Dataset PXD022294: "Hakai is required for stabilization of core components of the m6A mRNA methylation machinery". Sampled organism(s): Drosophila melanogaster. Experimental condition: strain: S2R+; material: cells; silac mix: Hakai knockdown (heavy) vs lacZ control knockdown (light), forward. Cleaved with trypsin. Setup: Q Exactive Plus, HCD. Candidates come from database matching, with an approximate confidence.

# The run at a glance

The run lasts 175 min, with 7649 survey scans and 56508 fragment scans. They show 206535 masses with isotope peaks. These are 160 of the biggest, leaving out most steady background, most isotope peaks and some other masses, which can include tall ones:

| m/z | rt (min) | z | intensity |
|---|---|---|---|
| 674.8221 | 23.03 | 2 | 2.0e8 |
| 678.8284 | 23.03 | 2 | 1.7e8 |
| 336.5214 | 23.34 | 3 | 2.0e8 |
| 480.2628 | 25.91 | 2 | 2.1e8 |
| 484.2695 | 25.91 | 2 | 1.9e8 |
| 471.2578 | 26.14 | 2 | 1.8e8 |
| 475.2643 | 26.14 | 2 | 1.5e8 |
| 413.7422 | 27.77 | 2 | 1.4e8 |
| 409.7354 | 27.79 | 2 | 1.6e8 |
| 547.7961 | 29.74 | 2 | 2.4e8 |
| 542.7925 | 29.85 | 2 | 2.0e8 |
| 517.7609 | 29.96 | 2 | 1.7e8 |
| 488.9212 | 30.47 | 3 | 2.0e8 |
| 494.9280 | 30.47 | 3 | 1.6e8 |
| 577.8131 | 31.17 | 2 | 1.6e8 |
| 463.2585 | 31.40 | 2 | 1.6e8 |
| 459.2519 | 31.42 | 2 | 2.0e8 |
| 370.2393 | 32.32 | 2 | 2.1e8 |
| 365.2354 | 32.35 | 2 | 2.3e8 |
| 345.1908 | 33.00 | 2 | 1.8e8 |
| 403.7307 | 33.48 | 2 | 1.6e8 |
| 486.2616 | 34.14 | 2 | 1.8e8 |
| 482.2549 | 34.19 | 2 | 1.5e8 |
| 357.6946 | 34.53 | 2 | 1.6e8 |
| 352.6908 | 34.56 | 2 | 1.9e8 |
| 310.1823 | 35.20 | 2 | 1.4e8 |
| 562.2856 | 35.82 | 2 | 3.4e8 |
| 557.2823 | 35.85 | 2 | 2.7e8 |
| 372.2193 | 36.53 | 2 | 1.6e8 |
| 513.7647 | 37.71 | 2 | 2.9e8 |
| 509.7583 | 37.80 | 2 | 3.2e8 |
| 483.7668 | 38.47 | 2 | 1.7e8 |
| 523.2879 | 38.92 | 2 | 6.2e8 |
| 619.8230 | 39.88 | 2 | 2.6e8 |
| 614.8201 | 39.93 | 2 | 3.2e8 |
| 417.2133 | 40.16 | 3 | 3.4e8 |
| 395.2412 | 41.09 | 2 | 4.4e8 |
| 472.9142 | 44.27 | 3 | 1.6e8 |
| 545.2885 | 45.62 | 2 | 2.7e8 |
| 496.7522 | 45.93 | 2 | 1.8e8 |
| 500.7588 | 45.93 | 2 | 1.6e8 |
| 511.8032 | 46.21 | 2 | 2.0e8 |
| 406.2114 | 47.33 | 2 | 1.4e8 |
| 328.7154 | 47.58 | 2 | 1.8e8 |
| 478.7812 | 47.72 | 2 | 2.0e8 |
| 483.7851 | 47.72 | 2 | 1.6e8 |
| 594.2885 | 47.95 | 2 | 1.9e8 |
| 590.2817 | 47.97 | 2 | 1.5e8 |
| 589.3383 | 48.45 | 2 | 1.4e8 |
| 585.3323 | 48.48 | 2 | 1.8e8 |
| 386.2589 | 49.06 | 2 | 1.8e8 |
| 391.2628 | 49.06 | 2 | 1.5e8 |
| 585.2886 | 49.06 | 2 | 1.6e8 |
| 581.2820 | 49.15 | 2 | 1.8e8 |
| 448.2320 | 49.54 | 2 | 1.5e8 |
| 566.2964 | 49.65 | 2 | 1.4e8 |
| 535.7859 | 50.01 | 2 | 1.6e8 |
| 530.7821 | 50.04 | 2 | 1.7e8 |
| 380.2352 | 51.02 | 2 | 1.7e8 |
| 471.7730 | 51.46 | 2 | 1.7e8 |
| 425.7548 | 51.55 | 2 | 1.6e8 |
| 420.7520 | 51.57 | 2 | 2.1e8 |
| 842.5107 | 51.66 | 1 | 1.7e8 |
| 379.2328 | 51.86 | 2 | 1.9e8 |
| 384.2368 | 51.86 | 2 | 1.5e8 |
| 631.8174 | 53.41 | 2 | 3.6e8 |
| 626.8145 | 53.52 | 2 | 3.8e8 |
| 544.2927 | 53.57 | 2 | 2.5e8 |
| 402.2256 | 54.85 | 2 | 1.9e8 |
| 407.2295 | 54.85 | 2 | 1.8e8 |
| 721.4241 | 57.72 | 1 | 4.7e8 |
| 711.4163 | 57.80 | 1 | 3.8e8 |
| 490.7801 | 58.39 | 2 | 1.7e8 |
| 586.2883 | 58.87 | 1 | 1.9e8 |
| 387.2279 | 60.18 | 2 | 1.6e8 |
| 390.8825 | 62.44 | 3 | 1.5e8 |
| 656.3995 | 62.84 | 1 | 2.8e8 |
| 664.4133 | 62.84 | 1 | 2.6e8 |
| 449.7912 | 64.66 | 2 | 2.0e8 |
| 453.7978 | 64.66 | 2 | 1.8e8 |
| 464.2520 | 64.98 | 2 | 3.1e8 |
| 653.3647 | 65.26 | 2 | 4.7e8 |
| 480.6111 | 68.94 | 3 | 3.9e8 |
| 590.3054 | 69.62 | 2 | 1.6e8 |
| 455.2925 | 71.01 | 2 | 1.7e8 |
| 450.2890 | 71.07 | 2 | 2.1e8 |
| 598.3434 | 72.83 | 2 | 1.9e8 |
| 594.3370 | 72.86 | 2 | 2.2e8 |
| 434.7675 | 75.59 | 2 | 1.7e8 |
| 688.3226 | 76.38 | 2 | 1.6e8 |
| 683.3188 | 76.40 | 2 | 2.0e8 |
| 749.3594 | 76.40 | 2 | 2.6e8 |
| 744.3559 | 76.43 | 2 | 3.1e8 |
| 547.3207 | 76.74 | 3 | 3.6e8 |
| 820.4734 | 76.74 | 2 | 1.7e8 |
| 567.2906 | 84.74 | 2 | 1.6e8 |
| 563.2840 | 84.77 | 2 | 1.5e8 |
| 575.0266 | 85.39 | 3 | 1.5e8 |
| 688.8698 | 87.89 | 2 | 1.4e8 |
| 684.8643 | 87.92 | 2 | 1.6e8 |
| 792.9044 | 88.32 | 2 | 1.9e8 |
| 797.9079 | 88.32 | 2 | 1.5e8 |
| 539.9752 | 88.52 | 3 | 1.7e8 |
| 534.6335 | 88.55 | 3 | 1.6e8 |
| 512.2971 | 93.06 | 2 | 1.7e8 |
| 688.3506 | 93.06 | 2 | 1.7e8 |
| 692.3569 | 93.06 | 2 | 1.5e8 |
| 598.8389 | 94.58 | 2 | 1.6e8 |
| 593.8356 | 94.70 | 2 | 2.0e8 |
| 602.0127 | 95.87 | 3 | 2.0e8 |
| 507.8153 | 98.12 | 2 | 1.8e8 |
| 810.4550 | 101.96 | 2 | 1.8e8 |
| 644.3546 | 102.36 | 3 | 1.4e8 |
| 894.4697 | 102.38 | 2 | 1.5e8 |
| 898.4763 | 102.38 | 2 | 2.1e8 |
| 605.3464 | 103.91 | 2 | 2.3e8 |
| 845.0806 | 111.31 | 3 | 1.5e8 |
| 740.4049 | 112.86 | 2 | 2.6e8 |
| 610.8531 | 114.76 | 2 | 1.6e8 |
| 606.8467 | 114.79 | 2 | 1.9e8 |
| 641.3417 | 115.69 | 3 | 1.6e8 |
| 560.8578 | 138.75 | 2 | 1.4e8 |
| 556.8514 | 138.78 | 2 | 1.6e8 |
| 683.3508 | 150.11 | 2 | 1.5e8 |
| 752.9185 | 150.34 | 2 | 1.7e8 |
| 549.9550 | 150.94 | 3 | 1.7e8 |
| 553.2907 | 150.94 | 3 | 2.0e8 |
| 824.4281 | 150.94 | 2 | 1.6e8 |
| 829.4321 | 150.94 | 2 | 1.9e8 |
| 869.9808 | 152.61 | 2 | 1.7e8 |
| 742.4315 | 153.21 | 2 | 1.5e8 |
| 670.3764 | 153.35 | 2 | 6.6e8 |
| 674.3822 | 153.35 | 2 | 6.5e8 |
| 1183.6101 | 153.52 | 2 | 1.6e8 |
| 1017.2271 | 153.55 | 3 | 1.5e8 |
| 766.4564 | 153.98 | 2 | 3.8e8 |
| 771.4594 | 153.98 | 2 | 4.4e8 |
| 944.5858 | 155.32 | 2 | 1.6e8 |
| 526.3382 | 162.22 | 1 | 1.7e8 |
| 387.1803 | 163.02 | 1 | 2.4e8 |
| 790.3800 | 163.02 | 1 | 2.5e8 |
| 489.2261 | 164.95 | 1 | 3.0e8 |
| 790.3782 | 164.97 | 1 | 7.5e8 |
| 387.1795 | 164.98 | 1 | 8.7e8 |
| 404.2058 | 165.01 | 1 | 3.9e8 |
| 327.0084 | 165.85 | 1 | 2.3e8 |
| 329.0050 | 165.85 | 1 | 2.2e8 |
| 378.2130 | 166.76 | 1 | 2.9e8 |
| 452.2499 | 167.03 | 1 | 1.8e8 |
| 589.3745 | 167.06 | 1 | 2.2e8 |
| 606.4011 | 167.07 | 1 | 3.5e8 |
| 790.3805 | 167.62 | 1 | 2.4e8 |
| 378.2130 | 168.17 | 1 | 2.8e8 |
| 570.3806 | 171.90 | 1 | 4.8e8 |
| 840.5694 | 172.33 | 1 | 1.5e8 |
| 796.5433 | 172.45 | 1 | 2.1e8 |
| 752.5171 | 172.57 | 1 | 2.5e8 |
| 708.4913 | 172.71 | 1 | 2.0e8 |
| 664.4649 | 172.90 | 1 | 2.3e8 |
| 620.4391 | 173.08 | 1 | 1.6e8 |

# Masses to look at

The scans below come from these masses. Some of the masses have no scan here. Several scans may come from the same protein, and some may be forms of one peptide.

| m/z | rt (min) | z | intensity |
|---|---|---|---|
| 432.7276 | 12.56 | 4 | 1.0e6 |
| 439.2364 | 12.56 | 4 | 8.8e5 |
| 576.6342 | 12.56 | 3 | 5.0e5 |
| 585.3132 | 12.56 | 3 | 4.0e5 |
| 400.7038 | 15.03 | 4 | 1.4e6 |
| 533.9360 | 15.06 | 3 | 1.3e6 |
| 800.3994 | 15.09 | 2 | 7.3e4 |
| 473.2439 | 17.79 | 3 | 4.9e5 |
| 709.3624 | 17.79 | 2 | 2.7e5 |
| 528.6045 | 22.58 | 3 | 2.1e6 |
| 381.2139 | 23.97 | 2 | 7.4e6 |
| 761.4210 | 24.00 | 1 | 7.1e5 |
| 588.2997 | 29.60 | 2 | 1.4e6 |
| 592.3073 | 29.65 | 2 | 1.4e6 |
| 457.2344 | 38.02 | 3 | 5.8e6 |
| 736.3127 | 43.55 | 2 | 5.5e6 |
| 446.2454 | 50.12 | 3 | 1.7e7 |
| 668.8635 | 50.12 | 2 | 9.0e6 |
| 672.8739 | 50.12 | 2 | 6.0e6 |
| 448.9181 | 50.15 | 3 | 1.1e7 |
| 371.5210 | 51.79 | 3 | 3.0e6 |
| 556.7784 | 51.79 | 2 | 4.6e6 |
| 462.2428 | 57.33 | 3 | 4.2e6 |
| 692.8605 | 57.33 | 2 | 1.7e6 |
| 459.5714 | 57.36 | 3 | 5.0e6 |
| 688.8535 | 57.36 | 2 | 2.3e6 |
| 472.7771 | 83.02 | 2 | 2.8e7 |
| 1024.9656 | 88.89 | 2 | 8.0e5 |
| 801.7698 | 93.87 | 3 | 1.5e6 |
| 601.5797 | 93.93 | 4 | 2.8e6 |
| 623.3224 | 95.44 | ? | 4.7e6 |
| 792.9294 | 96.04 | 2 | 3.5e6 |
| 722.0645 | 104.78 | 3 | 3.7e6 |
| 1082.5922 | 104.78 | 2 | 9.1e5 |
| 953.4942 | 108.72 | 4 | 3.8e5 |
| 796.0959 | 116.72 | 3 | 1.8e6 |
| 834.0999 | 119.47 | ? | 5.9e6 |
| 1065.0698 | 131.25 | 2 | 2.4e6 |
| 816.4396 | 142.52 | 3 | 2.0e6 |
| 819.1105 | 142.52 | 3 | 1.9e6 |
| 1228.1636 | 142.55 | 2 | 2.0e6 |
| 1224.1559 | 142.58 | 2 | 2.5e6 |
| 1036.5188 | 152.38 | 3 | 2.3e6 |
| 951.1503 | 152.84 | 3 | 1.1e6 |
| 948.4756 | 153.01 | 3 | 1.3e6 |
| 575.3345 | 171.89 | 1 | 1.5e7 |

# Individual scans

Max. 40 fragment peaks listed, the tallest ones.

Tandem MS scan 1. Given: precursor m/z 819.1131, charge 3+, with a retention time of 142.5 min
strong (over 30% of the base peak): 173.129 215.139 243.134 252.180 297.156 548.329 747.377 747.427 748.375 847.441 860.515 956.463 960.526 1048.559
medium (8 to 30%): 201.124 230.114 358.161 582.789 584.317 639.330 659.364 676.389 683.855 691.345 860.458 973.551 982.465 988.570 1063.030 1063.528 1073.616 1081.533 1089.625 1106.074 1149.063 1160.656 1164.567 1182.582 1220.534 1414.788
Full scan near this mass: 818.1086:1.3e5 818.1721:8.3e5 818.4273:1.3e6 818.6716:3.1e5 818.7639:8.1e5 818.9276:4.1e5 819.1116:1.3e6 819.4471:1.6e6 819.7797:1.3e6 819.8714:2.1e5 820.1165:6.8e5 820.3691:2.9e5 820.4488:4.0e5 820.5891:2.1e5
Rank 1: SAFGSQLQYVTLATQIAQPAQPK[+8.0142] (confidence 0.99)
What each peak is: 548.329 y5; 252.180 y2; 747.427 y7; 297.156 int. AQP; 860.515 y8; 1089.625 y10; 1164.567 b11-H2O; 676.389 y6; 1063.528 b10-H2O; 691.345 b7; 1081.533 b10; 659.364 y6-NH3; 988.570 y9; 982.465 b9; 1160.656 y11; 1182.582 b11

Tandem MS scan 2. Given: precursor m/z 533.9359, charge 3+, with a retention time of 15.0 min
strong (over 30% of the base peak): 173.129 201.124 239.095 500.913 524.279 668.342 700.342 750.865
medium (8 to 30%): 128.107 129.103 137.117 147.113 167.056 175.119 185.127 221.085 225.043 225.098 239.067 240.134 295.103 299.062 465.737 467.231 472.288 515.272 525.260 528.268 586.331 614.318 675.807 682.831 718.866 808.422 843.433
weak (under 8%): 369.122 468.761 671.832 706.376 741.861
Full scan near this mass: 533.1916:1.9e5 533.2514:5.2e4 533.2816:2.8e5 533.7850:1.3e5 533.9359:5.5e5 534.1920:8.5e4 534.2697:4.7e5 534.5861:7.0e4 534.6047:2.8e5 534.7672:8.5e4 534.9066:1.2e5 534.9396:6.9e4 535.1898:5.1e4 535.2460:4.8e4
Rank 1: VTGDM[+15.9949]QTHKNPSLR (confidence 0.99)
What each peak is: 700.342 y12^2; 750.865 y13^2; 173.129 a2; 668.342 y12-CH4SO^2; 201.124 b2; 500.913 y13^3; 718.866 y13-CH4SO^2; 240.134 b3-H2O; 472.288 y4; 586.331 y5; 614.318 y10^2; 175.119 y1; 467.231 y12^3; 671.832 y11^2; 741.861 y13-H2O^2

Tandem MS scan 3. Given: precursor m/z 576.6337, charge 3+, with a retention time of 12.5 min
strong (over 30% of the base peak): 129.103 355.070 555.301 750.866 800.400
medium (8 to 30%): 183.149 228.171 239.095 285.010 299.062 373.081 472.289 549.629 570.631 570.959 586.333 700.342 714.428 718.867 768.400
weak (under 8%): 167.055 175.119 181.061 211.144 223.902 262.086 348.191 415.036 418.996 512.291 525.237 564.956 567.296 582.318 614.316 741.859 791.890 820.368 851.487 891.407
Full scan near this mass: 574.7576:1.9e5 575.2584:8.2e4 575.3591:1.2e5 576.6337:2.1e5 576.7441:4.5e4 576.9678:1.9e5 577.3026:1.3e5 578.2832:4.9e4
Relative to scan 2, the neutral mass is about 128.09 Da heavier. The peaks in common include scan 2's y1, y4, y5, y10^2, y12^2 and y13^2.
Rank 1: KVTGDM[+15.9949]QTHKNPSLR (confidence 0.99)
What each peak is: 750.866 y13^2; 555.301 p-CH4SO^3; 800.400 y14^2; 718.867 y13-CH4SO^2; 570.959 p-NH3^3; 472.289 y4; 570.631 p-H2O^3; 586.333 y5; 700.342 y12^2; 714.428 y6; 228.171 b2; 768.400 y14-CH4SO^2; 614.316 y10^2; 741.859 y13-H2O^2; 175.119 y1; 791.890 y14-NH3^2; 582.318 y10-CH4SO^2; 211.144 b2-NH3; 851.487 y7

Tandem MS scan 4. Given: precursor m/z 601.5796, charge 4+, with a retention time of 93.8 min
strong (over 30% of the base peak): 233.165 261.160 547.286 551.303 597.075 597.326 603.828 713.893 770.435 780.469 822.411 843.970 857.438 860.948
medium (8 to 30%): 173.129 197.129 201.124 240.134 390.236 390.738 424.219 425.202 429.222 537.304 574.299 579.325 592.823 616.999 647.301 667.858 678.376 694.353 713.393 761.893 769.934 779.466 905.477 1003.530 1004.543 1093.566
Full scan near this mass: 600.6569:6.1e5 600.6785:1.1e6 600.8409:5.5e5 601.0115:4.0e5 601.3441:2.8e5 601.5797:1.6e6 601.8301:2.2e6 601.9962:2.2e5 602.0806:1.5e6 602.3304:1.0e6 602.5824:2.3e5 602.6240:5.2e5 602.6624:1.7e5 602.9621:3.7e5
Rank 1: QAELLKPTSTQISAIQDFREK (confidence 0.99)
What each peak is: 597.326 p-NH3^4; 860.948 y15^2; 597.075 p-H2O^4; 822.411 y6; 780.469 b7; 547.286 y9^2; 603.828 y10^2; 694.353 y5; 579.325 y4; 574.299 y15^3; 537.304 b5-H2O; 425.202 b4-NH3; 390.738 b7^2; 201.124 int. IS; 1093.566 y9; 616.999 y16^3; 424.219 b4-H2O; 761.893 y13^2; 667.858 y11^2; 173.129 int. IS-CO

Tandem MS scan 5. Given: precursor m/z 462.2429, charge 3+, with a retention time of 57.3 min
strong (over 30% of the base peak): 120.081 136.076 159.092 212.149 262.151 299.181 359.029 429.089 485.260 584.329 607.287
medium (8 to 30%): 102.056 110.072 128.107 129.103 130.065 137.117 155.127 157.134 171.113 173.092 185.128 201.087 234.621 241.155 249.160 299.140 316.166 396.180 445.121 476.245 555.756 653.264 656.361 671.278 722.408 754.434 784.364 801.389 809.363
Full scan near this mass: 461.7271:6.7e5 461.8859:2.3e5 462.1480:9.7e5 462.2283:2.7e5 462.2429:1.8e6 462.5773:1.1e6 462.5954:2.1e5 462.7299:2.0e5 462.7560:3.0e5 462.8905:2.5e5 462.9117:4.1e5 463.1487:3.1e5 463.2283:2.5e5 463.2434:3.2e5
Rank 1: QYHTTGLVWSGK[+8.0142] (confidence 0.99)
What each peak is: 485.260 y4; 299.181 y3; 607.287 b11-NH3^2; 584.329 y5; 136.076 immonium Y; 212.149 y2; 159.092 immonium W; 671.278 b6-NH3; 137.117 y1-H2O; 110.072 immonium H; 155.127 y1; 784.364 b7-NH3; 801.389 b7; 754.434 y7; 234.621 y4-NH3^2; 171.113 int. GL

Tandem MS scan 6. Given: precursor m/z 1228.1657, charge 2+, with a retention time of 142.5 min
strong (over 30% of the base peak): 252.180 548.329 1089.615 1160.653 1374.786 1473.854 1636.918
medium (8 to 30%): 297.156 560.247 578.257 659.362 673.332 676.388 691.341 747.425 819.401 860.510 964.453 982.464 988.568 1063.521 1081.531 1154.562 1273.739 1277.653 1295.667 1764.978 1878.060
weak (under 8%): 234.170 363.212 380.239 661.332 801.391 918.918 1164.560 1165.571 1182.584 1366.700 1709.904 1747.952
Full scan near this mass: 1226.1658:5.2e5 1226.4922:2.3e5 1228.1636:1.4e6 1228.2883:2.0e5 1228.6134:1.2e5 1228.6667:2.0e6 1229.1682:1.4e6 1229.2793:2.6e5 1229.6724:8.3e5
Same neutral mass as scan 1, at another charge and at about the same time. The peaks in common include scan 1's y2, y5, y6, y7, y8, y9, y10 and y11.
Rank 1: SAFGSQLQYVTLATQIAQPAQPK[+8.0142] (confidence 0.99)
What each peak is: 548.329 y5; 1374.786 y13; 1160.653 y11; 1473.854 y14; 1636.918 y15; 1089.615 y10; 252.180 y2; 747.425 y7; 1273.739 y12; 1764.978 y16; 982.464 b9; 1081.531 b10; 673.332 b7-H2O; 691.341 b7; 676.388 y6; 860.510 y8; 988.568 y9; 819.401 b8; 1878.060 y17; 964.453 b9-H2O; 659.362 y6-NH3; 578.257 b6; 297.156 int. AQP; 1063.521 b10-H2O; 560.247 b6-H2O; 1295.667 b12; 1277.653 b12-H2O; 801.391 b8-H2O; 1165.571 b11-H2O+i; 1366.700 b13; 1182.584 b11; 1164.560 b11-H2O; 380.239 y3; 363.212 y3-NH3; 234.170 y2-H2O; 1747.952 y16-NH3

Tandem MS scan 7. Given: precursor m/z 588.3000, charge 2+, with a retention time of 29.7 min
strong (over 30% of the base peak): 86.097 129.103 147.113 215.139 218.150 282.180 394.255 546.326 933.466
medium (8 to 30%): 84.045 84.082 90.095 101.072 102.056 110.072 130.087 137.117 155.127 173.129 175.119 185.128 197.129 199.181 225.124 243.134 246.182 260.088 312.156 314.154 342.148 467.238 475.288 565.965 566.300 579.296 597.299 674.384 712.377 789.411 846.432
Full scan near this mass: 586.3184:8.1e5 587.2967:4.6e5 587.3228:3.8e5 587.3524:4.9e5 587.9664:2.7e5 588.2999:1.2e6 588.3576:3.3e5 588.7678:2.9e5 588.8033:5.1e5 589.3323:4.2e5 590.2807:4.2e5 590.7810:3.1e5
Rank 1: ELSGDQASAVAK (confidence 0.99)
What each peak is: 215.139 a2; 933.466 y10; 86.097 immonium L/I; 218.150 y2; 129.103 y1-H2O; 147.113 y1; 546.326 y6; 846.432 y9; 243.134 b2; 84.082 immonium K-NH3; 475.288 y5; 674.384 y7; 260.088 int. SGD; 101.072 immonium Q; 225.124 b2-H2O; 312.156 b3-H2O; 102.056 a1; 467.238 y10^2; 84.045 immonium E-H2O; 130.087 y1-NH3; 789.411 y8; 579.296 p-H2O^2

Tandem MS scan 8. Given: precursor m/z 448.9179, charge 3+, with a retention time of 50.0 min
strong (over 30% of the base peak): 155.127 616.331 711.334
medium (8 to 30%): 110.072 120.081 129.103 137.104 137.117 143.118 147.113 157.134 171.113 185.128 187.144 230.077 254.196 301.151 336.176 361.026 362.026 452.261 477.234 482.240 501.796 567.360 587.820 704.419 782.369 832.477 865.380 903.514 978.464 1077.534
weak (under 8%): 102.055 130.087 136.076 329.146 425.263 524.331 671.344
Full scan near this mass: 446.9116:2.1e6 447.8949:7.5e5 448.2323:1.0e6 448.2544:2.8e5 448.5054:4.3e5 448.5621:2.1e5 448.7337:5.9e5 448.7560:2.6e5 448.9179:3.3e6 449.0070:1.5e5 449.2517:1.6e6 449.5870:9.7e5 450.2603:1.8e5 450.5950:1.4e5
Rank 1: IGGDVAQHAELVK[+8.0142] (confidence 0.99)
What each peak is: 616.331 y12^2; 155.127 y1; 903.514 y8; 137.117 y1-H2O; 704.419 y6; 171.113 b2; 230.077 int. GGD; 587.820 y11^2; 110.072 immonium H; 501.796 y9^2; 143.118 a2; 978.464 b10; 452.261 y8^2; 832.477 y7; 254.196 y2; 567.360 y5; 329.146 int. GGDV; 102.055 immonium E

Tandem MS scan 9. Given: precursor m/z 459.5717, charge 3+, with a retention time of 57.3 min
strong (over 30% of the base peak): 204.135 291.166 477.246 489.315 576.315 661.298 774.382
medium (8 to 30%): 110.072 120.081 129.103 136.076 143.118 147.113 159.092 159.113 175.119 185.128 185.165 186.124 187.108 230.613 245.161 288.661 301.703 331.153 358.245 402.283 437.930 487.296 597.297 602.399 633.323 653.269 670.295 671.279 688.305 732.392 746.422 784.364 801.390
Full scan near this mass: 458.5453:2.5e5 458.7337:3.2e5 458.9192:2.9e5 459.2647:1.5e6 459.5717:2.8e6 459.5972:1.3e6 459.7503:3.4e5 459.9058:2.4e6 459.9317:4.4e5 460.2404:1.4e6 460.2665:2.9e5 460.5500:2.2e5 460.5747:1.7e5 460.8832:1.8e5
Compared with scan 5, this peptide measures about 8.01 Da lighter. The peaks in common include that scan's b7. Moved by the same mass: scan 5's y1 to 147.113, y2 to 204.135, y3 to 291.166, y4 to 477.246, y5 to 576.315.
Rank 1: QYHTTGLVWSGK (confidence 0.99)
What each peak is: 477.246 y4; 291.166 y3; 576.315 y5; 204.135 y2; 671.279 b6-NH3; 129.103 y1-H2O; 159.092 immonium W; 784.364 b7-NH3; 110.072 immonium H; 147.113 y1; 801.390 b7; 746.422 y7; 187.108 y2-NH3; 688.305 b6; 230.613 y4-NH3^2; 186.124 y2-H2O; 288.661 y5^2; 136.076 immonium Y; 670.295 b6-H2O

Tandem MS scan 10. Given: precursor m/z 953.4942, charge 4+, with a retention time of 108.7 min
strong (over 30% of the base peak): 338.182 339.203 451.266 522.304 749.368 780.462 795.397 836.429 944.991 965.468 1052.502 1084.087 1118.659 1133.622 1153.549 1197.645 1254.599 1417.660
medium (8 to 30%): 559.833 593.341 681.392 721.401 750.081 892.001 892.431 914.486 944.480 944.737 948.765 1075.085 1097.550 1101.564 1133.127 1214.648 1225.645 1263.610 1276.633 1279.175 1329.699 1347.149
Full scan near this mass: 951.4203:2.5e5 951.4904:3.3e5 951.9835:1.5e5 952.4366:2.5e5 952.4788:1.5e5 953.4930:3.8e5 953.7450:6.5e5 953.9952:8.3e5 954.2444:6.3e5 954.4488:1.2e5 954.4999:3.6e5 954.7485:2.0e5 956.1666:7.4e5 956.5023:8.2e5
Rank 1: unidentified

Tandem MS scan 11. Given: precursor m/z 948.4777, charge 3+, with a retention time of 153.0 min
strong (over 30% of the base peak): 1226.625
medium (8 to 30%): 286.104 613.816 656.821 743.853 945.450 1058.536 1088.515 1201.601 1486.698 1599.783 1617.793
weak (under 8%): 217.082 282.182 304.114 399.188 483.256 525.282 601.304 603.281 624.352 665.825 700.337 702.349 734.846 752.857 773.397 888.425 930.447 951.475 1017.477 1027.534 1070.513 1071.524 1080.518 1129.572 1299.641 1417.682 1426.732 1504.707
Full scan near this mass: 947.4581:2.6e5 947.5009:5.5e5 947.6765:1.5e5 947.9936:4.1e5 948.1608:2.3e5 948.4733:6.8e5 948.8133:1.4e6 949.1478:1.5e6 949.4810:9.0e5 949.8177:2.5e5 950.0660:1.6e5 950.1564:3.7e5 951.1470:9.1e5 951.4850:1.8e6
Rank 1: SSPFFNHLSAISESIPALGWVC[+125.0477]VEK (confidence 0.99)
What each peak is: 1226.625 y10; 613.816 y10^2; 945.450 y7; 1201.601 b11; 286.104 int. SES-H2O; 743.853 b14-H2O^2; 1486.698 b14-H2O; 1058.536 y8; 1599.783 b15-H2O; 1088.515 b10; 1617.793 b15; 603.281 y4; 1129.572 y9; 702.349 y5; 1504.707 b14; 282.182 int. IPA; 1071.524 b10-H2O+i; 1070.513 b10-H2O; 304.114 int. SES; 888.425 y6; 624.352 int. PALGWV; 217.082 int. SE; 930.447 b8; 700.337 b13-H2O^2; 601.304 b11^2; 1017.477 b9; 1426.732 y12; 1417.682 b13; 752.857 b14^2; 525.282 int. PALGW

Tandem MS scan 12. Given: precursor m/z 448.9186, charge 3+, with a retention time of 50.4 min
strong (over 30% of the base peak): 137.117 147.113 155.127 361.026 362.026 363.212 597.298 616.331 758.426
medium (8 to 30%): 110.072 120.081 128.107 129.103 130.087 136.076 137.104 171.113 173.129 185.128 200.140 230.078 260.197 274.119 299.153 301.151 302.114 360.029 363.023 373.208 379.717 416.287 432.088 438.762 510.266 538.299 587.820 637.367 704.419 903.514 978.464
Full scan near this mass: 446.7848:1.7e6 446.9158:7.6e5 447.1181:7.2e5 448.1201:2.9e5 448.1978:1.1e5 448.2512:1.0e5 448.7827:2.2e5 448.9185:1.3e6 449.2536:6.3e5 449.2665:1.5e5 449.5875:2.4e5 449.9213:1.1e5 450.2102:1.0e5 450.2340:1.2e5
The same precursor as scan 8 and at about the same time. Shared peaks include that scan's b2, b10, y1, y6, y8, y11^2 and y12^2.
Rank 1: IGGDVAQHAELVK[+8.0142] (confidence 0.99)
What each peak is: 616.331 y12^2; 155.127 y1; 137.117 y1-H2O; 903.514 y8; 110.072 immonium H; 171.113 b2; 704.419 y6; 230.078 int. GGD; 587.820 y11^2; 373.208 y10^3; 978.464 b10; 200.140 a3

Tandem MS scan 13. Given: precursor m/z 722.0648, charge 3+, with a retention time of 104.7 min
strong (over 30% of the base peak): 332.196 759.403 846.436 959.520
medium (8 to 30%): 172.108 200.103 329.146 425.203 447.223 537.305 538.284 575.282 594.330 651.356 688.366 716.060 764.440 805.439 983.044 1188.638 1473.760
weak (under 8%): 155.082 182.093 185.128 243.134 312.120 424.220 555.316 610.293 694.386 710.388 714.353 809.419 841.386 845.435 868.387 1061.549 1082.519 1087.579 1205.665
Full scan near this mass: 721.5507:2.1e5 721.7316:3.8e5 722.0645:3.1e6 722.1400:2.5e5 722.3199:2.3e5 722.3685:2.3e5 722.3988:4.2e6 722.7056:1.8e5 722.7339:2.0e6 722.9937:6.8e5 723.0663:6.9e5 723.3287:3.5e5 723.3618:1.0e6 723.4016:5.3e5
Rank 1: QAELLK[+8.0142]PTSTQISAIQDFR[+10.0083] (confidence 0.99)
What each peak is: 846.436 y7; 959.520 y8; 332.196 y2; 759.403 y6; 688.366 y5; 716.060 p-H2O^3; 575.282 y4; 425.203 b4-NH3; 594.330 b11-H2O^2; 1473.760 y13; 538.284 b5-NH3; 537.305 b5-H2O; 200.103 b2; 983.044 y17^2; 329.146 b3; 805.439 y14^2; 172.108 a2; 447.223 y3; 424.220 b4-H2O; 185.128 y1; 1205.665 b11; 312.120 b3-NH3; 1087.579 y9; 182.093 b2-H2O; 694.386 b13-H2O^2; 243.134 int. EL; 555.316 b5

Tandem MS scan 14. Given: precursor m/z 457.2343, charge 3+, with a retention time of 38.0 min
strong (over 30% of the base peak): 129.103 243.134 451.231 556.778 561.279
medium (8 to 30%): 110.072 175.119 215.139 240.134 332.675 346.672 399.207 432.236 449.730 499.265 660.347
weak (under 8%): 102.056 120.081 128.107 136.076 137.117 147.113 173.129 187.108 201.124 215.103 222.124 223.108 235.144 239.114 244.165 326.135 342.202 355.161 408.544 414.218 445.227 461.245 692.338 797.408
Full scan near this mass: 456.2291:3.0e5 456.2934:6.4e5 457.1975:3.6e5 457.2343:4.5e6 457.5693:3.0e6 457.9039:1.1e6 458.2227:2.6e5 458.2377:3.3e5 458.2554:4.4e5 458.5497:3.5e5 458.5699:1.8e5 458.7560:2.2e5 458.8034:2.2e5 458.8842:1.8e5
Rank 1: EKDVTHVEWAR (confidence 0.99)
What each peak is: 451.231 p-H2O^3; 556.778 y9^2; 561.279 y4; 660.347 y5; 110.072 immonium H; 449.730 y7^2; 240.134 b2-H2O; 432.236 y3; 399.207 y6^2; 346.672 b6-H2O^2; 499.265 y8^2; 175.119 y1; 102.056 a1; 692.338 b6-H2O; 173.129 int. VT-CO; 355.161 b3-H2O; 187.108 int. DV-CO; 215.103 int. DV; 201.124 int. VT; 797.408 y6; 414.218 y10^3; 239.114 int. TH

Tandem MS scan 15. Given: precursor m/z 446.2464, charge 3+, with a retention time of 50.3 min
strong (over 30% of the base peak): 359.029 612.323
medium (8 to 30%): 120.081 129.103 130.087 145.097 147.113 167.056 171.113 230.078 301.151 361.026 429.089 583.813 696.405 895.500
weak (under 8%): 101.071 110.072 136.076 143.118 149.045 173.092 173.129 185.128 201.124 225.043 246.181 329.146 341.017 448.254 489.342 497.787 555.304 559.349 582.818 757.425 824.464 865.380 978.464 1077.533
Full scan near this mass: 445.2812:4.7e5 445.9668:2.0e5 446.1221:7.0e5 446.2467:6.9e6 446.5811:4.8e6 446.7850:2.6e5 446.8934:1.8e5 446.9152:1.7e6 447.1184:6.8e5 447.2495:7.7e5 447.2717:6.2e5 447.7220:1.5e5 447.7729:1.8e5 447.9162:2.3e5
Relative to scan 8, this peptide measures about 8.01 Da lighter. The peaks in common include that scan's b2 and b10. Moved by the same mass: that scan's y1 to 147.113, y2 to 246.181, y5 to 559.349, y6 to 696.405, y7 to 824.464.
Rank 1: IGGDVAQHAELVK (confidence 0.99)
What each peak is: 612.323 y12^2; 147.113 y1; 583.813 y11^2; 895.500 y8; 129.103 y1-H2O; 171.113 b2; 696.405 y6; 230.078 int. GGD; 130.087 y1-NH3; 978.464 b10; 448.254 y8^2; 559.349 y5; 497.787 y9^2; 824.464 y7; 246.181 y2; 143.118 a2; 329.146 int. GGDV; 101.071 immonium Q; 110.072 immonium H; 555.304 y10^2

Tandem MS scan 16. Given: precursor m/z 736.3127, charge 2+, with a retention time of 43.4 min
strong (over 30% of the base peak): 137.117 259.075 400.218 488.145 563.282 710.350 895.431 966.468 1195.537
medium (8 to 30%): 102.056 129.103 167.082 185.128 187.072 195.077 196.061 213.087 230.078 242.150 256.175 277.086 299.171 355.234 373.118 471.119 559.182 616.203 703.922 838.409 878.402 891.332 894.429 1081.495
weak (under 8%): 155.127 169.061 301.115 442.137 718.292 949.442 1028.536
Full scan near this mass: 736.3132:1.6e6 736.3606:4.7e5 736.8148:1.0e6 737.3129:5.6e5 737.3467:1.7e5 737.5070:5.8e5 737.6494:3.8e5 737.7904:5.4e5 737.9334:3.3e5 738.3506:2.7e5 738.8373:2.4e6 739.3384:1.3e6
Rank 1: EM[+15.9949]NDAGQFYTNR[+10.0083] (confidence 0.99)
What each peak is: 895.431 y7; 488.145 b4-H2O; 710.350 y5; 563.282 y4; 400.218 y3; 966.468 y8; 1195.537 y10; 259.075 b2-H2O; 102.056 a1; 838.409 y6; 299.171 y2; 373.118 b3-H2O; 559.182 b5-H2O; 277.086 b2; 187.072 int. DA; 1081.495 y9; 185.128 y1; 213.087 b2-CH4SO; 878.402 y7-NH3; 891.332 b8-H2O; 616.203 b6-H2O; 230.078 int. ND; 301.115 int. NDA; 949.442 y8-NH3

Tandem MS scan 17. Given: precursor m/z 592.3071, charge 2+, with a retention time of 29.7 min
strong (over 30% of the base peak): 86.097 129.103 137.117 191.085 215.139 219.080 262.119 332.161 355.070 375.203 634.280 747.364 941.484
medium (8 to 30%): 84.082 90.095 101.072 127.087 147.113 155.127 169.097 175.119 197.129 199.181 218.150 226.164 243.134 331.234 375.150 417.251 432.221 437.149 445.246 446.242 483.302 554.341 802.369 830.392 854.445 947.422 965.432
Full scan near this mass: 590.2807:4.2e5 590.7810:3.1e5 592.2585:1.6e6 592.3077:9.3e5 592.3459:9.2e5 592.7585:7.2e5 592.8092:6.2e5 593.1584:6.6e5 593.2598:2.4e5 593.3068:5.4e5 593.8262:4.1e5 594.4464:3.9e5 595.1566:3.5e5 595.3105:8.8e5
Against scan 7, this peptide measures about 8.01 Da heavier. Recurring here: that scan's b2. Shifted by that mass: that scan's y1 to 155.127, y2 to 226.164, y5 to 483.302, y6 to 554.341, y9 to 854.445.
Rank 1: ELSGDQASAVAK[+8.0142] (confidence 0.90)
What each peak is: 215.139 a2; 86.097 immonium L/I; 941.484 y10; 137.117 y1-H2O; 226.164 y2; 155.127 y1; 554.341 y6; 101.072 immonium Q; 243.134 b2; 854.445 y9; 483.302 y5

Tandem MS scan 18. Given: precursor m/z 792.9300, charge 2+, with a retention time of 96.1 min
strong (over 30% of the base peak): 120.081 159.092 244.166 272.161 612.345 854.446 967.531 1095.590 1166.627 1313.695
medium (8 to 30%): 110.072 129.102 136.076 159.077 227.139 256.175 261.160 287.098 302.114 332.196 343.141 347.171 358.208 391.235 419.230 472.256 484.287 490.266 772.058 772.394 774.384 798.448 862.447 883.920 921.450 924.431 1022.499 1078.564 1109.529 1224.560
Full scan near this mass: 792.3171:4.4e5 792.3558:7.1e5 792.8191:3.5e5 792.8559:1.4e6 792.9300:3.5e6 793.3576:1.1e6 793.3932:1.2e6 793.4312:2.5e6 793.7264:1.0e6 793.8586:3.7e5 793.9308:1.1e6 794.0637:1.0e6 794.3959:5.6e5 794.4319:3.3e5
Rank 1: SALFAQINQGADITK[+8.0142] (confidence 0.99)
What each peak is: 854.446 y8; 1166.627 y11; 272.161 b3; 967.531 y9; 1095.590 y10; 244.166 a3; 1313.695 y12; 612.345 y6; 120.081 immonium F; 256.175 y2; 159.077 b2; 490.266 b5; 1078.564 y10-NH3; 419.230 b4; 332.196 int. ALF; 347.171 int. FAQ; 484.287 y4; 391.235 a4; 472.256 b5-H2O; 261.160 int. LF

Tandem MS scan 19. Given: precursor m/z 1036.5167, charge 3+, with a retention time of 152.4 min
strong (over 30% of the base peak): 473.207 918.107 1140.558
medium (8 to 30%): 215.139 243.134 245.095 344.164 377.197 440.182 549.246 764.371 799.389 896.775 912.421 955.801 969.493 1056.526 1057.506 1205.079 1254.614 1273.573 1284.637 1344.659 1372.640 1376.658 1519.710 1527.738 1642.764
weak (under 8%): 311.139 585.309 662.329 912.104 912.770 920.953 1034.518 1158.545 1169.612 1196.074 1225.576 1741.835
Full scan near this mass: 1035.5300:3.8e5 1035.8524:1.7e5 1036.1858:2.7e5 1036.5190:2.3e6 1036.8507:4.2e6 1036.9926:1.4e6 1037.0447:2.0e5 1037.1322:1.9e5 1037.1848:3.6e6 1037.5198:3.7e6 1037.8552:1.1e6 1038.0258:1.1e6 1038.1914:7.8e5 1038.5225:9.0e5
Rank 1: ELLPM[+15.9949]VEPDNIVVDGWDISGLHLGDAMR (confidence 0.75)
What each peak is: 918.107 y25^3; 1140.558 y21^2; 473.207 int. PM[+15.9949]VE; 243.134 b2; 1376.658 y25^2; 245.095 int. PM[+15.9949]; 1254.614 y23^2; 1205.079 y22^2; 1056.526 y10; 344.164 int. PM[+15.9949]V; 215.139 a2; 799.389 y7; 1527.738 y14; 549.246 y5; 955.801 y26^3; 377.197 y3; 1284.637 y12; 969.493 y9; 1642.764 y15; 764.371 y14^2; 1344.659 y25-CH4SO^2; 662.329 y6; 1169.612 y11; 1196.074 y22-H2O^2; 1741.835 y16; 1034.518 y19^2; 920.953 y17^2; 585.309 y11^2

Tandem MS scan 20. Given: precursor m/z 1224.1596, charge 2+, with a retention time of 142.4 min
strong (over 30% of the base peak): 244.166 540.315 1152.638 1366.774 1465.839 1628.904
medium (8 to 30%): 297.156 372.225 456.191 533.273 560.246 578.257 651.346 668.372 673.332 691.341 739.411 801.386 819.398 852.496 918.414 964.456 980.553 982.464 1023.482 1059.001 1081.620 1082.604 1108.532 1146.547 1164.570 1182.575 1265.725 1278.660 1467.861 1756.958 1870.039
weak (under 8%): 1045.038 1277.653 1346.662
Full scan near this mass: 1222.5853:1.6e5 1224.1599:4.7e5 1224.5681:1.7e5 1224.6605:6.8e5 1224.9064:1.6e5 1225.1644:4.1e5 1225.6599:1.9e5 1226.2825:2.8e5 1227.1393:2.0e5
Against scan 6, this peptide measures about 8.01 Da lighter. The peaks in common include scan 6's b6, b7, b8, b9 and b11. Shifted by that mass: that scan's y2 to 244.166, y3 to 372.225, y5 to 540.315, y6 to 668.372, y7 to 739.411.
Rank 1: SAFGSQLQYVTLATQIAQPAQPK (confidence 0.99)
What each peak is: 540.315 y5; 1366.774 y13; 1152.638 y11; 1628.904 y15; 1465.839 y14; 244.166 y2; 739.411 y7; 1756.958 y16; 691.341 b7; 982.464 b9; 1265.725 y12; 297.156 int. AQP; 560.246 b6-H2O; 852.496 y8; 668.372 y6; 964.456 b9-H2O; 673.332 b7-H2O; 1164.570 b11-H2O; 578.257 b6; 819.398 b8; 980.553 y9; 372.225 y3; 1870.039 y17; 651.346 y6-NH3; 533.273 int. QLQY; 801.386 b8-H2O; 1278.660 b12-H2O+i; 1182.575 b11; 1277.653 b12-H2O

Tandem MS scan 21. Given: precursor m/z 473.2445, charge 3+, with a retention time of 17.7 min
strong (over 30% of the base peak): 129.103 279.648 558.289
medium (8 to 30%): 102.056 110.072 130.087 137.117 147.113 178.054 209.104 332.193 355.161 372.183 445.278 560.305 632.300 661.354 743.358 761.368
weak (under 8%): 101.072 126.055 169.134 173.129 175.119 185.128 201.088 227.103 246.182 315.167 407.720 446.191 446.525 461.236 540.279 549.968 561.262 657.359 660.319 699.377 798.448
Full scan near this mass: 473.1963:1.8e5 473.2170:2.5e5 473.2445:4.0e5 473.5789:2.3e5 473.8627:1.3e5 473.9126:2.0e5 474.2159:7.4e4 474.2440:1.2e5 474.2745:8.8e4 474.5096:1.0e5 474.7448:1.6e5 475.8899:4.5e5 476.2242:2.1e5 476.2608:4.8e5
Rank 1: VKDSTETVPEQGK (confidence 0.99)
What each peak is: 558.289 y5; 279.648 y5^2; 129.103 y1-H2O; 743.358 b7-H2O; 761.368 b7; 147.113 y1; 332.193 y3; 102.056 immonium E; 130.087 y1-NH3; 355.161 int. PEQ; 372.183 b7-H2O^2; 315.167 y3-NH3; 660.319 b6; 657.359 y6; 461.236 y4; 540.279 y5-H2O; 227.103 int. PE; 101.072 immonium Q

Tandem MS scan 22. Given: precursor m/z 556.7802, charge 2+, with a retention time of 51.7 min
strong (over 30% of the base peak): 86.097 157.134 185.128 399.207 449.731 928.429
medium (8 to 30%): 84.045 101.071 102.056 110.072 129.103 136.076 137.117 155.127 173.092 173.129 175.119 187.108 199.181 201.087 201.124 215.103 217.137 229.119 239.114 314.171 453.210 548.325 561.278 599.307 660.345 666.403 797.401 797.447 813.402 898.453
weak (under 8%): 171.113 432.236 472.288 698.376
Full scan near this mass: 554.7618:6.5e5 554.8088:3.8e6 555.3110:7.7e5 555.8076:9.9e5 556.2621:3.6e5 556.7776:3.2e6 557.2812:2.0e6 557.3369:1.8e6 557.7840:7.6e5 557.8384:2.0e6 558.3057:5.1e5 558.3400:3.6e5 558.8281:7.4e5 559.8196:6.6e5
Relative to scan 14, this peptide measures about 257.14 Da lighter. Shared peaks include that scan's y1, y3, y4, y5, y6, y6^2 and y7^2.
Rank 1: DVTHVEWAR (confidence 0.99)
What each peak is: 449.731 y7^2; 399.207 y6^2; 110.072 immonium H; 187.108 a2; 660.345 y5; 561.278 y4; 215.103 b2; 84.045 immonium E-H2O; 898.453 y7; 175.119 y1; 453.210 b4; 797.401 y6; 102.056 immonium E; 432.236 y3

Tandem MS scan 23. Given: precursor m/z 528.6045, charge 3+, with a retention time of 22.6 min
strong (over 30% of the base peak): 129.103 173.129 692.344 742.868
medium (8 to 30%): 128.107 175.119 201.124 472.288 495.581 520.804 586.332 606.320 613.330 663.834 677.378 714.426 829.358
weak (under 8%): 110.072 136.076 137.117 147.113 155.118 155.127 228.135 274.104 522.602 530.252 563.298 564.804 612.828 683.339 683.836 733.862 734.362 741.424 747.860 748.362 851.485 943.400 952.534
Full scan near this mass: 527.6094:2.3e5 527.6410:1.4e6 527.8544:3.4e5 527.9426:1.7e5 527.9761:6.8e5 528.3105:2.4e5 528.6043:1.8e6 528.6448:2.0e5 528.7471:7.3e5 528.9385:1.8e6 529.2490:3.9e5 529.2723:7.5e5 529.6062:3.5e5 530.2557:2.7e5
Compared with scan 2, this peptide measures about 15.99 Da lighter. The peaks in common include that scan's b2, y1, y4 and y5. Moved by the same mass, divided by the ion's charge: that scan's y10^2 to 606.320, y11^2 to 663.834, y12^2 to 692.344, y13^2 to 742.868, y13^3 to 495.581.
Rank 1: VTGDMQTHKNPSLR (confidence 0.99)
What each peak is: 692.344 y12^2; 742.868 y13^2; 173.129 a2; 201.124 b2; 606.320 y10^2; 472.288 y4; 586.332 y5; 495.581 y13^3; 175.119 y1; 663.834 y11^2; 714.426 y6; 851.485 y7; 952.534 y8; 683.836 y12-NH3^2; 734.362 y13-NH3^2; 228.135 y4-NH3^2; 683.339 y12-H2O^2; 110.072 immonium H; 733.862 y13-H2O^2; 274.104 int. TGD; 522.602 p-H2O^3

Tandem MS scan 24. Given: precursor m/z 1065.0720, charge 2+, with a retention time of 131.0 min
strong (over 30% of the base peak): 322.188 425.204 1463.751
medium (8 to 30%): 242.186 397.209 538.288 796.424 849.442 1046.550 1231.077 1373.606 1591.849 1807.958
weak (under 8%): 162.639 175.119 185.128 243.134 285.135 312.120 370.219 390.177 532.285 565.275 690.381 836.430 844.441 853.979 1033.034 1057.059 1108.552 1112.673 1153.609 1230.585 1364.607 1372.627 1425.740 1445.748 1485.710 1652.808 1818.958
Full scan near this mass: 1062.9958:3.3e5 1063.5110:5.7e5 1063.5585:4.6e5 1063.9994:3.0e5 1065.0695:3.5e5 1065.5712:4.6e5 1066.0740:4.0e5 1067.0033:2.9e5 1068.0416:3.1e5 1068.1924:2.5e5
Rank 1: [-17.0265]-QAELLKPTSTQISAIQDFR (confidence 0.90)
What each peak is: 1463.751 y13; 425.204 b4; 322.188 y2; 397.209 a4; 538.288 b5; 796.424 y14^2; 242.186 int. LK; 1591.849 y14; 1807.958 b17; 175.119 y1; 312.120 b3; 836.430 y7; 185.128 int. AI; 1445.748 y13-H2O; 565.275 y4; 243.134 int. EL

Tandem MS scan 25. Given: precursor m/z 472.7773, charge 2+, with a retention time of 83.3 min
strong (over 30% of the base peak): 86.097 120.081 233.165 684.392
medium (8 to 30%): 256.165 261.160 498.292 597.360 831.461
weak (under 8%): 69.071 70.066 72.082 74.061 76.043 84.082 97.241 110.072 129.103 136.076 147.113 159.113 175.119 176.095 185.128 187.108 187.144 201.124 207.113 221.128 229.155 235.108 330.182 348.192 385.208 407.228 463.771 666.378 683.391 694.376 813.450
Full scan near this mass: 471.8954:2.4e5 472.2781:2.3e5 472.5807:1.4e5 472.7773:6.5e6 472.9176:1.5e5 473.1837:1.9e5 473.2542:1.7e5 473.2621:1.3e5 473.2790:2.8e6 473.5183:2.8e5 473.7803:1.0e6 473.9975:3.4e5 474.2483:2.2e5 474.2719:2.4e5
Rank 1: LAVVDVNSK (confidence 0.35)
What each peak is: 86.097 immonium L/I; 831.461 y8; 498.292 b5; 597.360 b6; 72.082 immonium V; 385.208 int. AVVD; 330.182 y3-H2O; 185.128 b2; 813.450 y8-H2O; 348.192 y3; 407.228 y8-H2O^2; 129.103 y1-H2O; 147.113 y1; 463.771 p-H2O^2; 84.082 immonium K-NH3; 694.376 b7-NH3

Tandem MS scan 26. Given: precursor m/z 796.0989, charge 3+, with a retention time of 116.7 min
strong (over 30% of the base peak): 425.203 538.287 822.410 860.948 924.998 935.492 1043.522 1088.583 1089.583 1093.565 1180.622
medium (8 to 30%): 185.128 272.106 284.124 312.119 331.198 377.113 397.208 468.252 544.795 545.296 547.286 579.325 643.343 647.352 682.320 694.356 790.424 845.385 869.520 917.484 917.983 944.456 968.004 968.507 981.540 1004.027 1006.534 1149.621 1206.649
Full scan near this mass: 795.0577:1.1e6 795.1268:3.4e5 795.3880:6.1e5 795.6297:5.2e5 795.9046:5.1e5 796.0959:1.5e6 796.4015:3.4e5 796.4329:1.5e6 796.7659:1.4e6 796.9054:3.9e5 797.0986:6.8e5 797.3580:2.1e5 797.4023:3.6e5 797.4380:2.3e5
Compared with scan 4, the neutral mass is about 17.01 Da lighter. Recurring here: scan 4's y4, y5, y6, y9, y9^2 and y15^2.
Rank 1: [-17.0265]-QAELLKPTSTQISAIQDFREK (confidence 0.90)
What each peak is: 860.948 y15^2; 425.203 b4; 1093.565 y9; 822.410 y6; 935.492 y7; 538.287 b5; 924.998 y16^2; 1180.622 b11; 1006.534 y8; 579.325 y4; 397.208 a4; 790.424 p-NH3^3; 694.356 y5; 185.128 int. AI; 547.286 y9^2; 1206.649 y10; 312.119 b3; 468.252 y7^2; 647.352 b12^2; 284.124 a3; 917.484 y7-H2O; 981.540 y17^2

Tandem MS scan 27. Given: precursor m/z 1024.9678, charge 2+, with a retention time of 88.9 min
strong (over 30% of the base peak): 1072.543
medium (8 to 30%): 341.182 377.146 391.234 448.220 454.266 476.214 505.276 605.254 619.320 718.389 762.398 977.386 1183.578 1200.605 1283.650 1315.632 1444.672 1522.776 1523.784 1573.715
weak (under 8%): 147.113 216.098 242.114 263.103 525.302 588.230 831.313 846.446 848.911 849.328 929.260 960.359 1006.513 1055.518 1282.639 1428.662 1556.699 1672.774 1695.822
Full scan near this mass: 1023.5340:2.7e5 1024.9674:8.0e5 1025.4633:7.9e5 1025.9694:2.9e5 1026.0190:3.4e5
Rank 1: FDNVEEDQPEQVNNPFK (confidence 0.99)
What each peak is: 1072.543 y9; 377.146 b3; 1573.715 y13; 391.234 y3; 1444.672 y12; 448.220 a4; 1315.632 y11; 619.320 y5; 1200.605 y10; 476.214 b4; 718.389 y6; 1183.578 y10-NH3; 605.254 b5; 977.386 b8; 505.276 y4; 849.328 b7; 263.103 b2; 846.446 y7; 588.230 b5-NH3; 1055.518 y9-NH3; 1556.699 y13-NH3; 960.359 b8-NH3; 831.313 b7-H2O; 147.113 y1; 1672.774 y14

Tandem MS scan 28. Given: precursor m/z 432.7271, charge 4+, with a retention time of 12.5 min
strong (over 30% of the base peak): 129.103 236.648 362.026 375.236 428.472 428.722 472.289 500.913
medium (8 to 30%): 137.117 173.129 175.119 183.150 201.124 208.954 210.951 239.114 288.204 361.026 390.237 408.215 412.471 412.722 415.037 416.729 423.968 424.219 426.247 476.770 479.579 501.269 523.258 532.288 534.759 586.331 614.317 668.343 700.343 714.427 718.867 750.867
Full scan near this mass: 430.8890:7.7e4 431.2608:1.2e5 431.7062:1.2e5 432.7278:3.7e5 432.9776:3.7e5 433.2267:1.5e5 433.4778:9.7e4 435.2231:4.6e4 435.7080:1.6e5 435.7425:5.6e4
Same neutral mass as scan 3, in a different charge state and at about the same time. The peaks in common include that scan's y1, y4, y5, y6, y10^2, y12^2 and y13^2.
Rank 1: KVTGDM[+15.9949]QTHKNPSLR (confidence 0.99)
What each peak is: 472.289 y4; 236.648 y4^2; 500.913 y13^3; 375.236 y3; 428.472 p-NH3^4; 428.722 p-NH3^4+i; 700.343 y12^2; 288.204 y2; 175.119 y1; 476.770 y8^2; 586.331 y5; 426.247 y7^2; 501.269 b5; 668.343 y12-CH4SO^2; 750.867 y13^2; 532.288 y9-NH3^2; 173.129 int. VT-CO; 714.427 y6; 239.114 int. TH; 614.317 y10^2; 201.124 int. VT; 718.867 y13-CH4SO^2; 416.729 p-CH4SO^4

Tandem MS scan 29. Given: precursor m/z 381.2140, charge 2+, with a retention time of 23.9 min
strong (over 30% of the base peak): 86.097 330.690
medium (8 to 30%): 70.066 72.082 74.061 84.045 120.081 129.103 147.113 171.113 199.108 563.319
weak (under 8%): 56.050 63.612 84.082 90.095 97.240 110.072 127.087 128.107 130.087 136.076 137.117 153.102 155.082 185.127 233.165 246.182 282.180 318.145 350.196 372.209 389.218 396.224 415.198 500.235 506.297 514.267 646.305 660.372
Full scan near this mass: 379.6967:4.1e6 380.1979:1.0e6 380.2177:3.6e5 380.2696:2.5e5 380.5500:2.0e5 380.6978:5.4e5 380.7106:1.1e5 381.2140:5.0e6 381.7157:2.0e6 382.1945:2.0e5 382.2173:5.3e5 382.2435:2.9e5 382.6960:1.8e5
Rank 1: TPGPYVK (confidence 0.99)
What each peak is: 330.690 y6^2; 70.066 immonium P; 74.061 a1; 563.319 y5; 171.113 a2; 147.113 y1; 72.082 immonium V; 129.103 y1-H2O; 199.108 b2; 660.372 y6; 136.076 immonium Y; 130.087 y1-NH3; 372.209 p-H2O^2; 155.082 int. PG; 84.082 immonium K-NH3; 506.297 y4; 127.087 int. PG-CO; 514.267 int. PGPYV; 246.182 y2; 415.198 int. PGPY; 318.145 int. GPY

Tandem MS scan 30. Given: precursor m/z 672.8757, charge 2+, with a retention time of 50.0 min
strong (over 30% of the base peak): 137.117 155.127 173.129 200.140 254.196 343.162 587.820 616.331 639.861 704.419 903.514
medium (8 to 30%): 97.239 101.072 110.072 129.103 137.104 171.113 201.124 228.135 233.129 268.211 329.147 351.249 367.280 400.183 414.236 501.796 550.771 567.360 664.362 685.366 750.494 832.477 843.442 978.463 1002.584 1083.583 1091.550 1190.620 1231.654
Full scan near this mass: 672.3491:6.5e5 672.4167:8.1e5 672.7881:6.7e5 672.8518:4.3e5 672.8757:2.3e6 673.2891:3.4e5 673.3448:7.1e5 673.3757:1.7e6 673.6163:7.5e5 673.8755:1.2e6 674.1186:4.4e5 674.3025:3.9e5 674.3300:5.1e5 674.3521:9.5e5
The same neutral mass as scan 12, at another charge and at about the same time. The peaks in common include that scan's b2, b10, y1, y6, y8, y11^2 and y12^2.
Rank 1: IGGDVAQHAELVK[+8.0142] (confidence 0.99)
What each peak is: 616.331 y12^2; 155.127 y1; 903.514 y8; 137.117 y1-H2O; 343.162 b4; 587.820 y11^2; 704.419 y6; 200.140 a3; 254.196 y2; 1190.620 b12; 978.463 b10; 329.147 int. GGDV; 832.477 y7; 1091.550 b11; 228.135 b3; 171.113 b2; 1002.584 y9; 367.280 y3; 1231.654 y12; 501.796 y9^2; 567.360 y5; 110.072 immonium H; 664.362 p-NH3^2; 101.072 immonium Q

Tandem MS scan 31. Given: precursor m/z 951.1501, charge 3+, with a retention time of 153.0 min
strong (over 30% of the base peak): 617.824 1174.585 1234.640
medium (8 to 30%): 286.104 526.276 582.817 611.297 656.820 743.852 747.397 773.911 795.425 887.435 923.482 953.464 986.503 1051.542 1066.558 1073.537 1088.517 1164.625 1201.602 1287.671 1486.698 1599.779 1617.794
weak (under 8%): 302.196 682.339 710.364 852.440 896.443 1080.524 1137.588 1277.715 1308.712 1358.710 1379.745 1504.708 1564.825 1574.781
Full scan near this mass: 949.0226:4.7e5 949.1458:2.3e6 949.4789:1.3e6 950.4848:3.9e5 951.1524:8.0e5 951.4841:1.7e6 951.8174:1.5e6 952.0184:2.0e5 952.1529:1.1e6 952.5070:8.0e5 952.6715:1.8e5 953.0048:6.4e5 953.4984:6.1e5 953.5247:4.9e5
Compared with scan 11, this peptide measures about 8.02 Da heavier. Recurring here: that scan's b10, b11, b14 and b15. Shifted by that mass: that scan's y4 to 611.297, y5 to 710.364, y6 to 896.443, y7 to 953.464, y8 to 1066.558.
Rank 1: SSPFFNHLSAISESIPALGWVC[+125.0477]VEK[+8.0142] (confidence 0.90)
What each peak is: 1234.640 y10; 617.824 y10^2; 953.464 y7; 1201.602 b11; 1066.558 y8; 1486.698 b14-H2O; 743.852 b14-H2O^2; 611.297 y4; 1599.779 b15-H2O; 1088.517 b10; 1617.794 b15; 710.364 y5; 1137.588 y9; 896.443 y6; 1504.708 b14

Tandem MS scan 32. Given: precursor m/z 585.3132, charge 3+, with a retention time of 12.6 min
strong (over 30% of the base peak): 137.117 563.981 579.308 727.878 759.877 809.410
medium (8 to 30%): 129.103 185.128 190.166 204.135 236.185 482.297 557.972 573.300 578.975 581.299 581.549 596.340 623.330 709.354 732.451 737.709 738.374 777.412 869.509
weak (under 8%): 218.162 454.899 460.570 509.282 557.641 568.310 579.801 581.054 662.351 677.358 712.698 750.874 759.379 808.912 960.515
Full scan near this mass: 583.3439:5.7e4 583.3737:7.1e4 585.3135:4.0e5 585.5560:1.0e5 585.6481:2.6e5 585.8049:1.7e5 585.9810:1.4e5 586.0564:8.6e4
Rank 1: K[+8.0142]VTGDM[+15.9949]QTHK[+8.0142]NPSLR[+10.0083] (confidence 0.99)
What each peak is: 759.877 y13^2; 579.308 p-H2O^3; 563.981 p-CH4SO^3; 809.410 y14^2; 727.878 y13-CH4SO^2; 596.340 y5; 777.412 y14-CH4SO^2; 482.297 y4; 709.354 y12^2; 732.451 y6; 185.128 y1; 623.330 y10^2; 236.185 b2; 869.509 y7; 750.874 y13-H2O^2; 579.801 b10^2; 677.358 y12-CH4SO^2; 509.282 b5

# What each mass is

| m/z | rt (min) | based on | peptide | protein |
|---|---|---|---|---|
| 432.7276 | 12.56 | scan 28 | KVTGDM[+15.9949]QTHKNPSLR | capt |
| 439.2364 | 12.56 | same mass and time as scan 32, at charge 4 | K[+8.0142]VTGDM[+15.9949]QTHK[+8.0142]NPSLR[+10.0083] | capt |
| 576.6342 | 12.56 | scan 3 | KVTGDM[+15.9949]QTHKNPSLR | capt |
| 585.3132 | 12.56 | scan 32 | K[+8.0142]VTGDM[+15.9949]QTHK[+8.0142]NPSLR[+10.0083] | capt |
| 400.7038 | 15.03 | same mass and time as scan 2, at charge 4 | VTGDM[+15.9949]QTHKNPSLR | capt |
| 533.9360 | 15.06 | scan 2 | VTGDM[+15.9949]QTHKNPSLR | capt |
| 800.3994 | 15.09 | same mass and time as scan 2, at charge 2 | VTGDM[+15.9949]QTHKNPSLR | capt |
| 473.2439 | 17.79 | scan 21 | VKDSTETVPEQGK | NOL1/NOP2/Sun domain family member 4 (Q9VPX3) |
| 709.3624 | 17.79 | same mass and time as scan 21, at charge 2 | VKDSTETVPEQGK | NOL1/NOP2/Sun domain family member 4 (Q9VPX3) |
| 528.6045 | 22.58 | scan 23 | VTGDMQTHKNPSLR | capt |
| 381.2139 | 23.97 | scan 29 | TPGPYVK | capt |
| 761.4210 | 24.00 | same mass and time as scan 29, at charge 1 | TPGPYVK | capt |
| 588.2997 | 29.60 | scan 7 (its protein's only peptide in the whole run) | ELSGDQASAVAK | Capr (rests on one peptide) |
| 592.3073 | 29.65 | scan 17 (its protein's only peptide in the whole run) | ELSGDQASAVAK[+8.0142] | Capr (rests on one peptide) |
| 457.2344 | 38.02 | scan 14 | EKDVTHVEWAR | capt |
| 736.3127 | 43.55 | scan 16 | EM[+15.9949]NDAGQFYTNR[+10.0083] | capt |
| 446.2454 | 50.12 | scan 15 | IGGDVAQHAELVK | capt |
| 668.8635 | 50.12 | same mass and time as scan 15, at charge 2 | IGGDVAQHAELVK | capt |
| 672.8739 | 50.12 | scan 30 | IGGDVAQHAELVK[+8.0142] | capt |
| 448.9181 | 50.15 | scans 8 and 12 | IGGDVAQHAELVK[+8.0142] | capt |
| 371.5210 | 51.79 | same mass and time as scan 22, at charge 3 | DVTHVEWAR | capt |
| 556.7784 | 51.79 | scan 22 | DVTHVEWAR | capt |
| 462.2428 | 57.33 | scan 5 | QYHTTGLVWSGK[+8.0142] | capt |
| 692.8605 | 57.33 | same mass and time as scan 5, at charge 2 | QYHTTGLVWSGK[+8.0142] | capt |
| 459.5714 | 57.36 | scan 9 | QYHTTGLVWSGK | capt |
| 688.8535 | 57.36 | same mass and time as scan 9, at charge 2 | QYHTTGLVWSGK | capt |
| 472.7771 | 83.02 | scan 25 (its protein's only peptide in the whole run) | LAVVDVNSK (only a guess) | RH48101p (Q9VCR9), if the peptide is right (rests on one peptide) |
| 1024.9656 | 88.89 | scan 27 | FDNVEEDQPEQVNNPFK | NOL1/NOP2/Sun domain family member 4 (Q9VPX3) |
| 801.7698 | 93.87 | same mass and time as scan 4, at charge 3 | QAELLKPTSTQISAIQDFREK | capt |
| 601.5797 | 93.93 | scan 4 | QAELLKPTSTQISAIQDFREK | capt |
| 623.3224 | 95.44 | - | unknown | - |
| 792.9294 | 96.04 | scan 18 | SALFAQINQGADITK[+8.0142] | capt |
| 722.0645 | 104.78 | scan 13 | QAELLK[+8.0142]PTSTQISAIQDFR[+10.0083] | capt |
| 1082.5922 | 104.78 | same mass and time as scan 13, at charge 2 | QAELLK[+8.0142]PTSTQISAIQDFR[+10.0083] | capt |
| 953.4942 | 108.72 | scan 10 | unknown | - |
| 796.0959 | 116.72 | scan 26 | [-17.0265]-QAELLKPTSTQISAIQDFREK | capt |
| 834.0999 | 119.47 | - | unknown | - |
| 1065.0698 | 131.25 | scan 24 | [-17.0265]-QAELLKPTSTQISAIQDFR | capt |
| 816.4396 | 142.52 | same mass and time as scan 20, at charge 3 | SAFGSQLQYVTLATQIAQPAQPK | capt |
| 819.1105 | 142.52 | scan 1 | SAFGSQLQYVTLATQIAQPAQPK[+8.0142] | capt |
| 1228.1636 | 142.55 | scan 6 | SAFGSQLQYVTLATQIAQPAQPK[+8.0142] | capt |
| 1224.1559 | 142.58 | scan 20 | SAFGSQLQYVTLATQIAQPAQPK | capt |
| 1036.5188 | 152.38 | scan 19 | ELLPM[+15.9949]VEPDNIVVDGWDISGLHLGDAMR (uncertain) | - |
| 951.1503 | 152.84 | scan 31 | SSPFFNHLSAISESIPALGWVC[+125.0477]VEK[+8.0142] | capt |
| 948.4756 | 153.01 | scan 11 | SSPFFNHLSAISESIPALGWVC[+125.0477]VEK | capt |
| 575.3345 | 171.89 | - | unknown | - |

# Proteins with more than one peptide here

- Scans 1, 2, 3, 4, 5, 6, 8, 9, 11, 12, 13, 14, 15, 16, 18, 20, 22, 23, 24, 26, 28, 29, 30, 31 and 32: 13 peptides of Adenylyl cyclase-associated protein (capt, Q9VPX6). These scans cover residues 383-439, 442-485, 492-502, 517-528, 567-581 and 585-599 of its 783 residues.
- Scans 21 and 27: 2 peptides of NOL1/NOP2/Sun domain family member 4 (l(2)10685, Q9VPX3). These scans cover residues 100-112 and 155-171 of its 503 residues.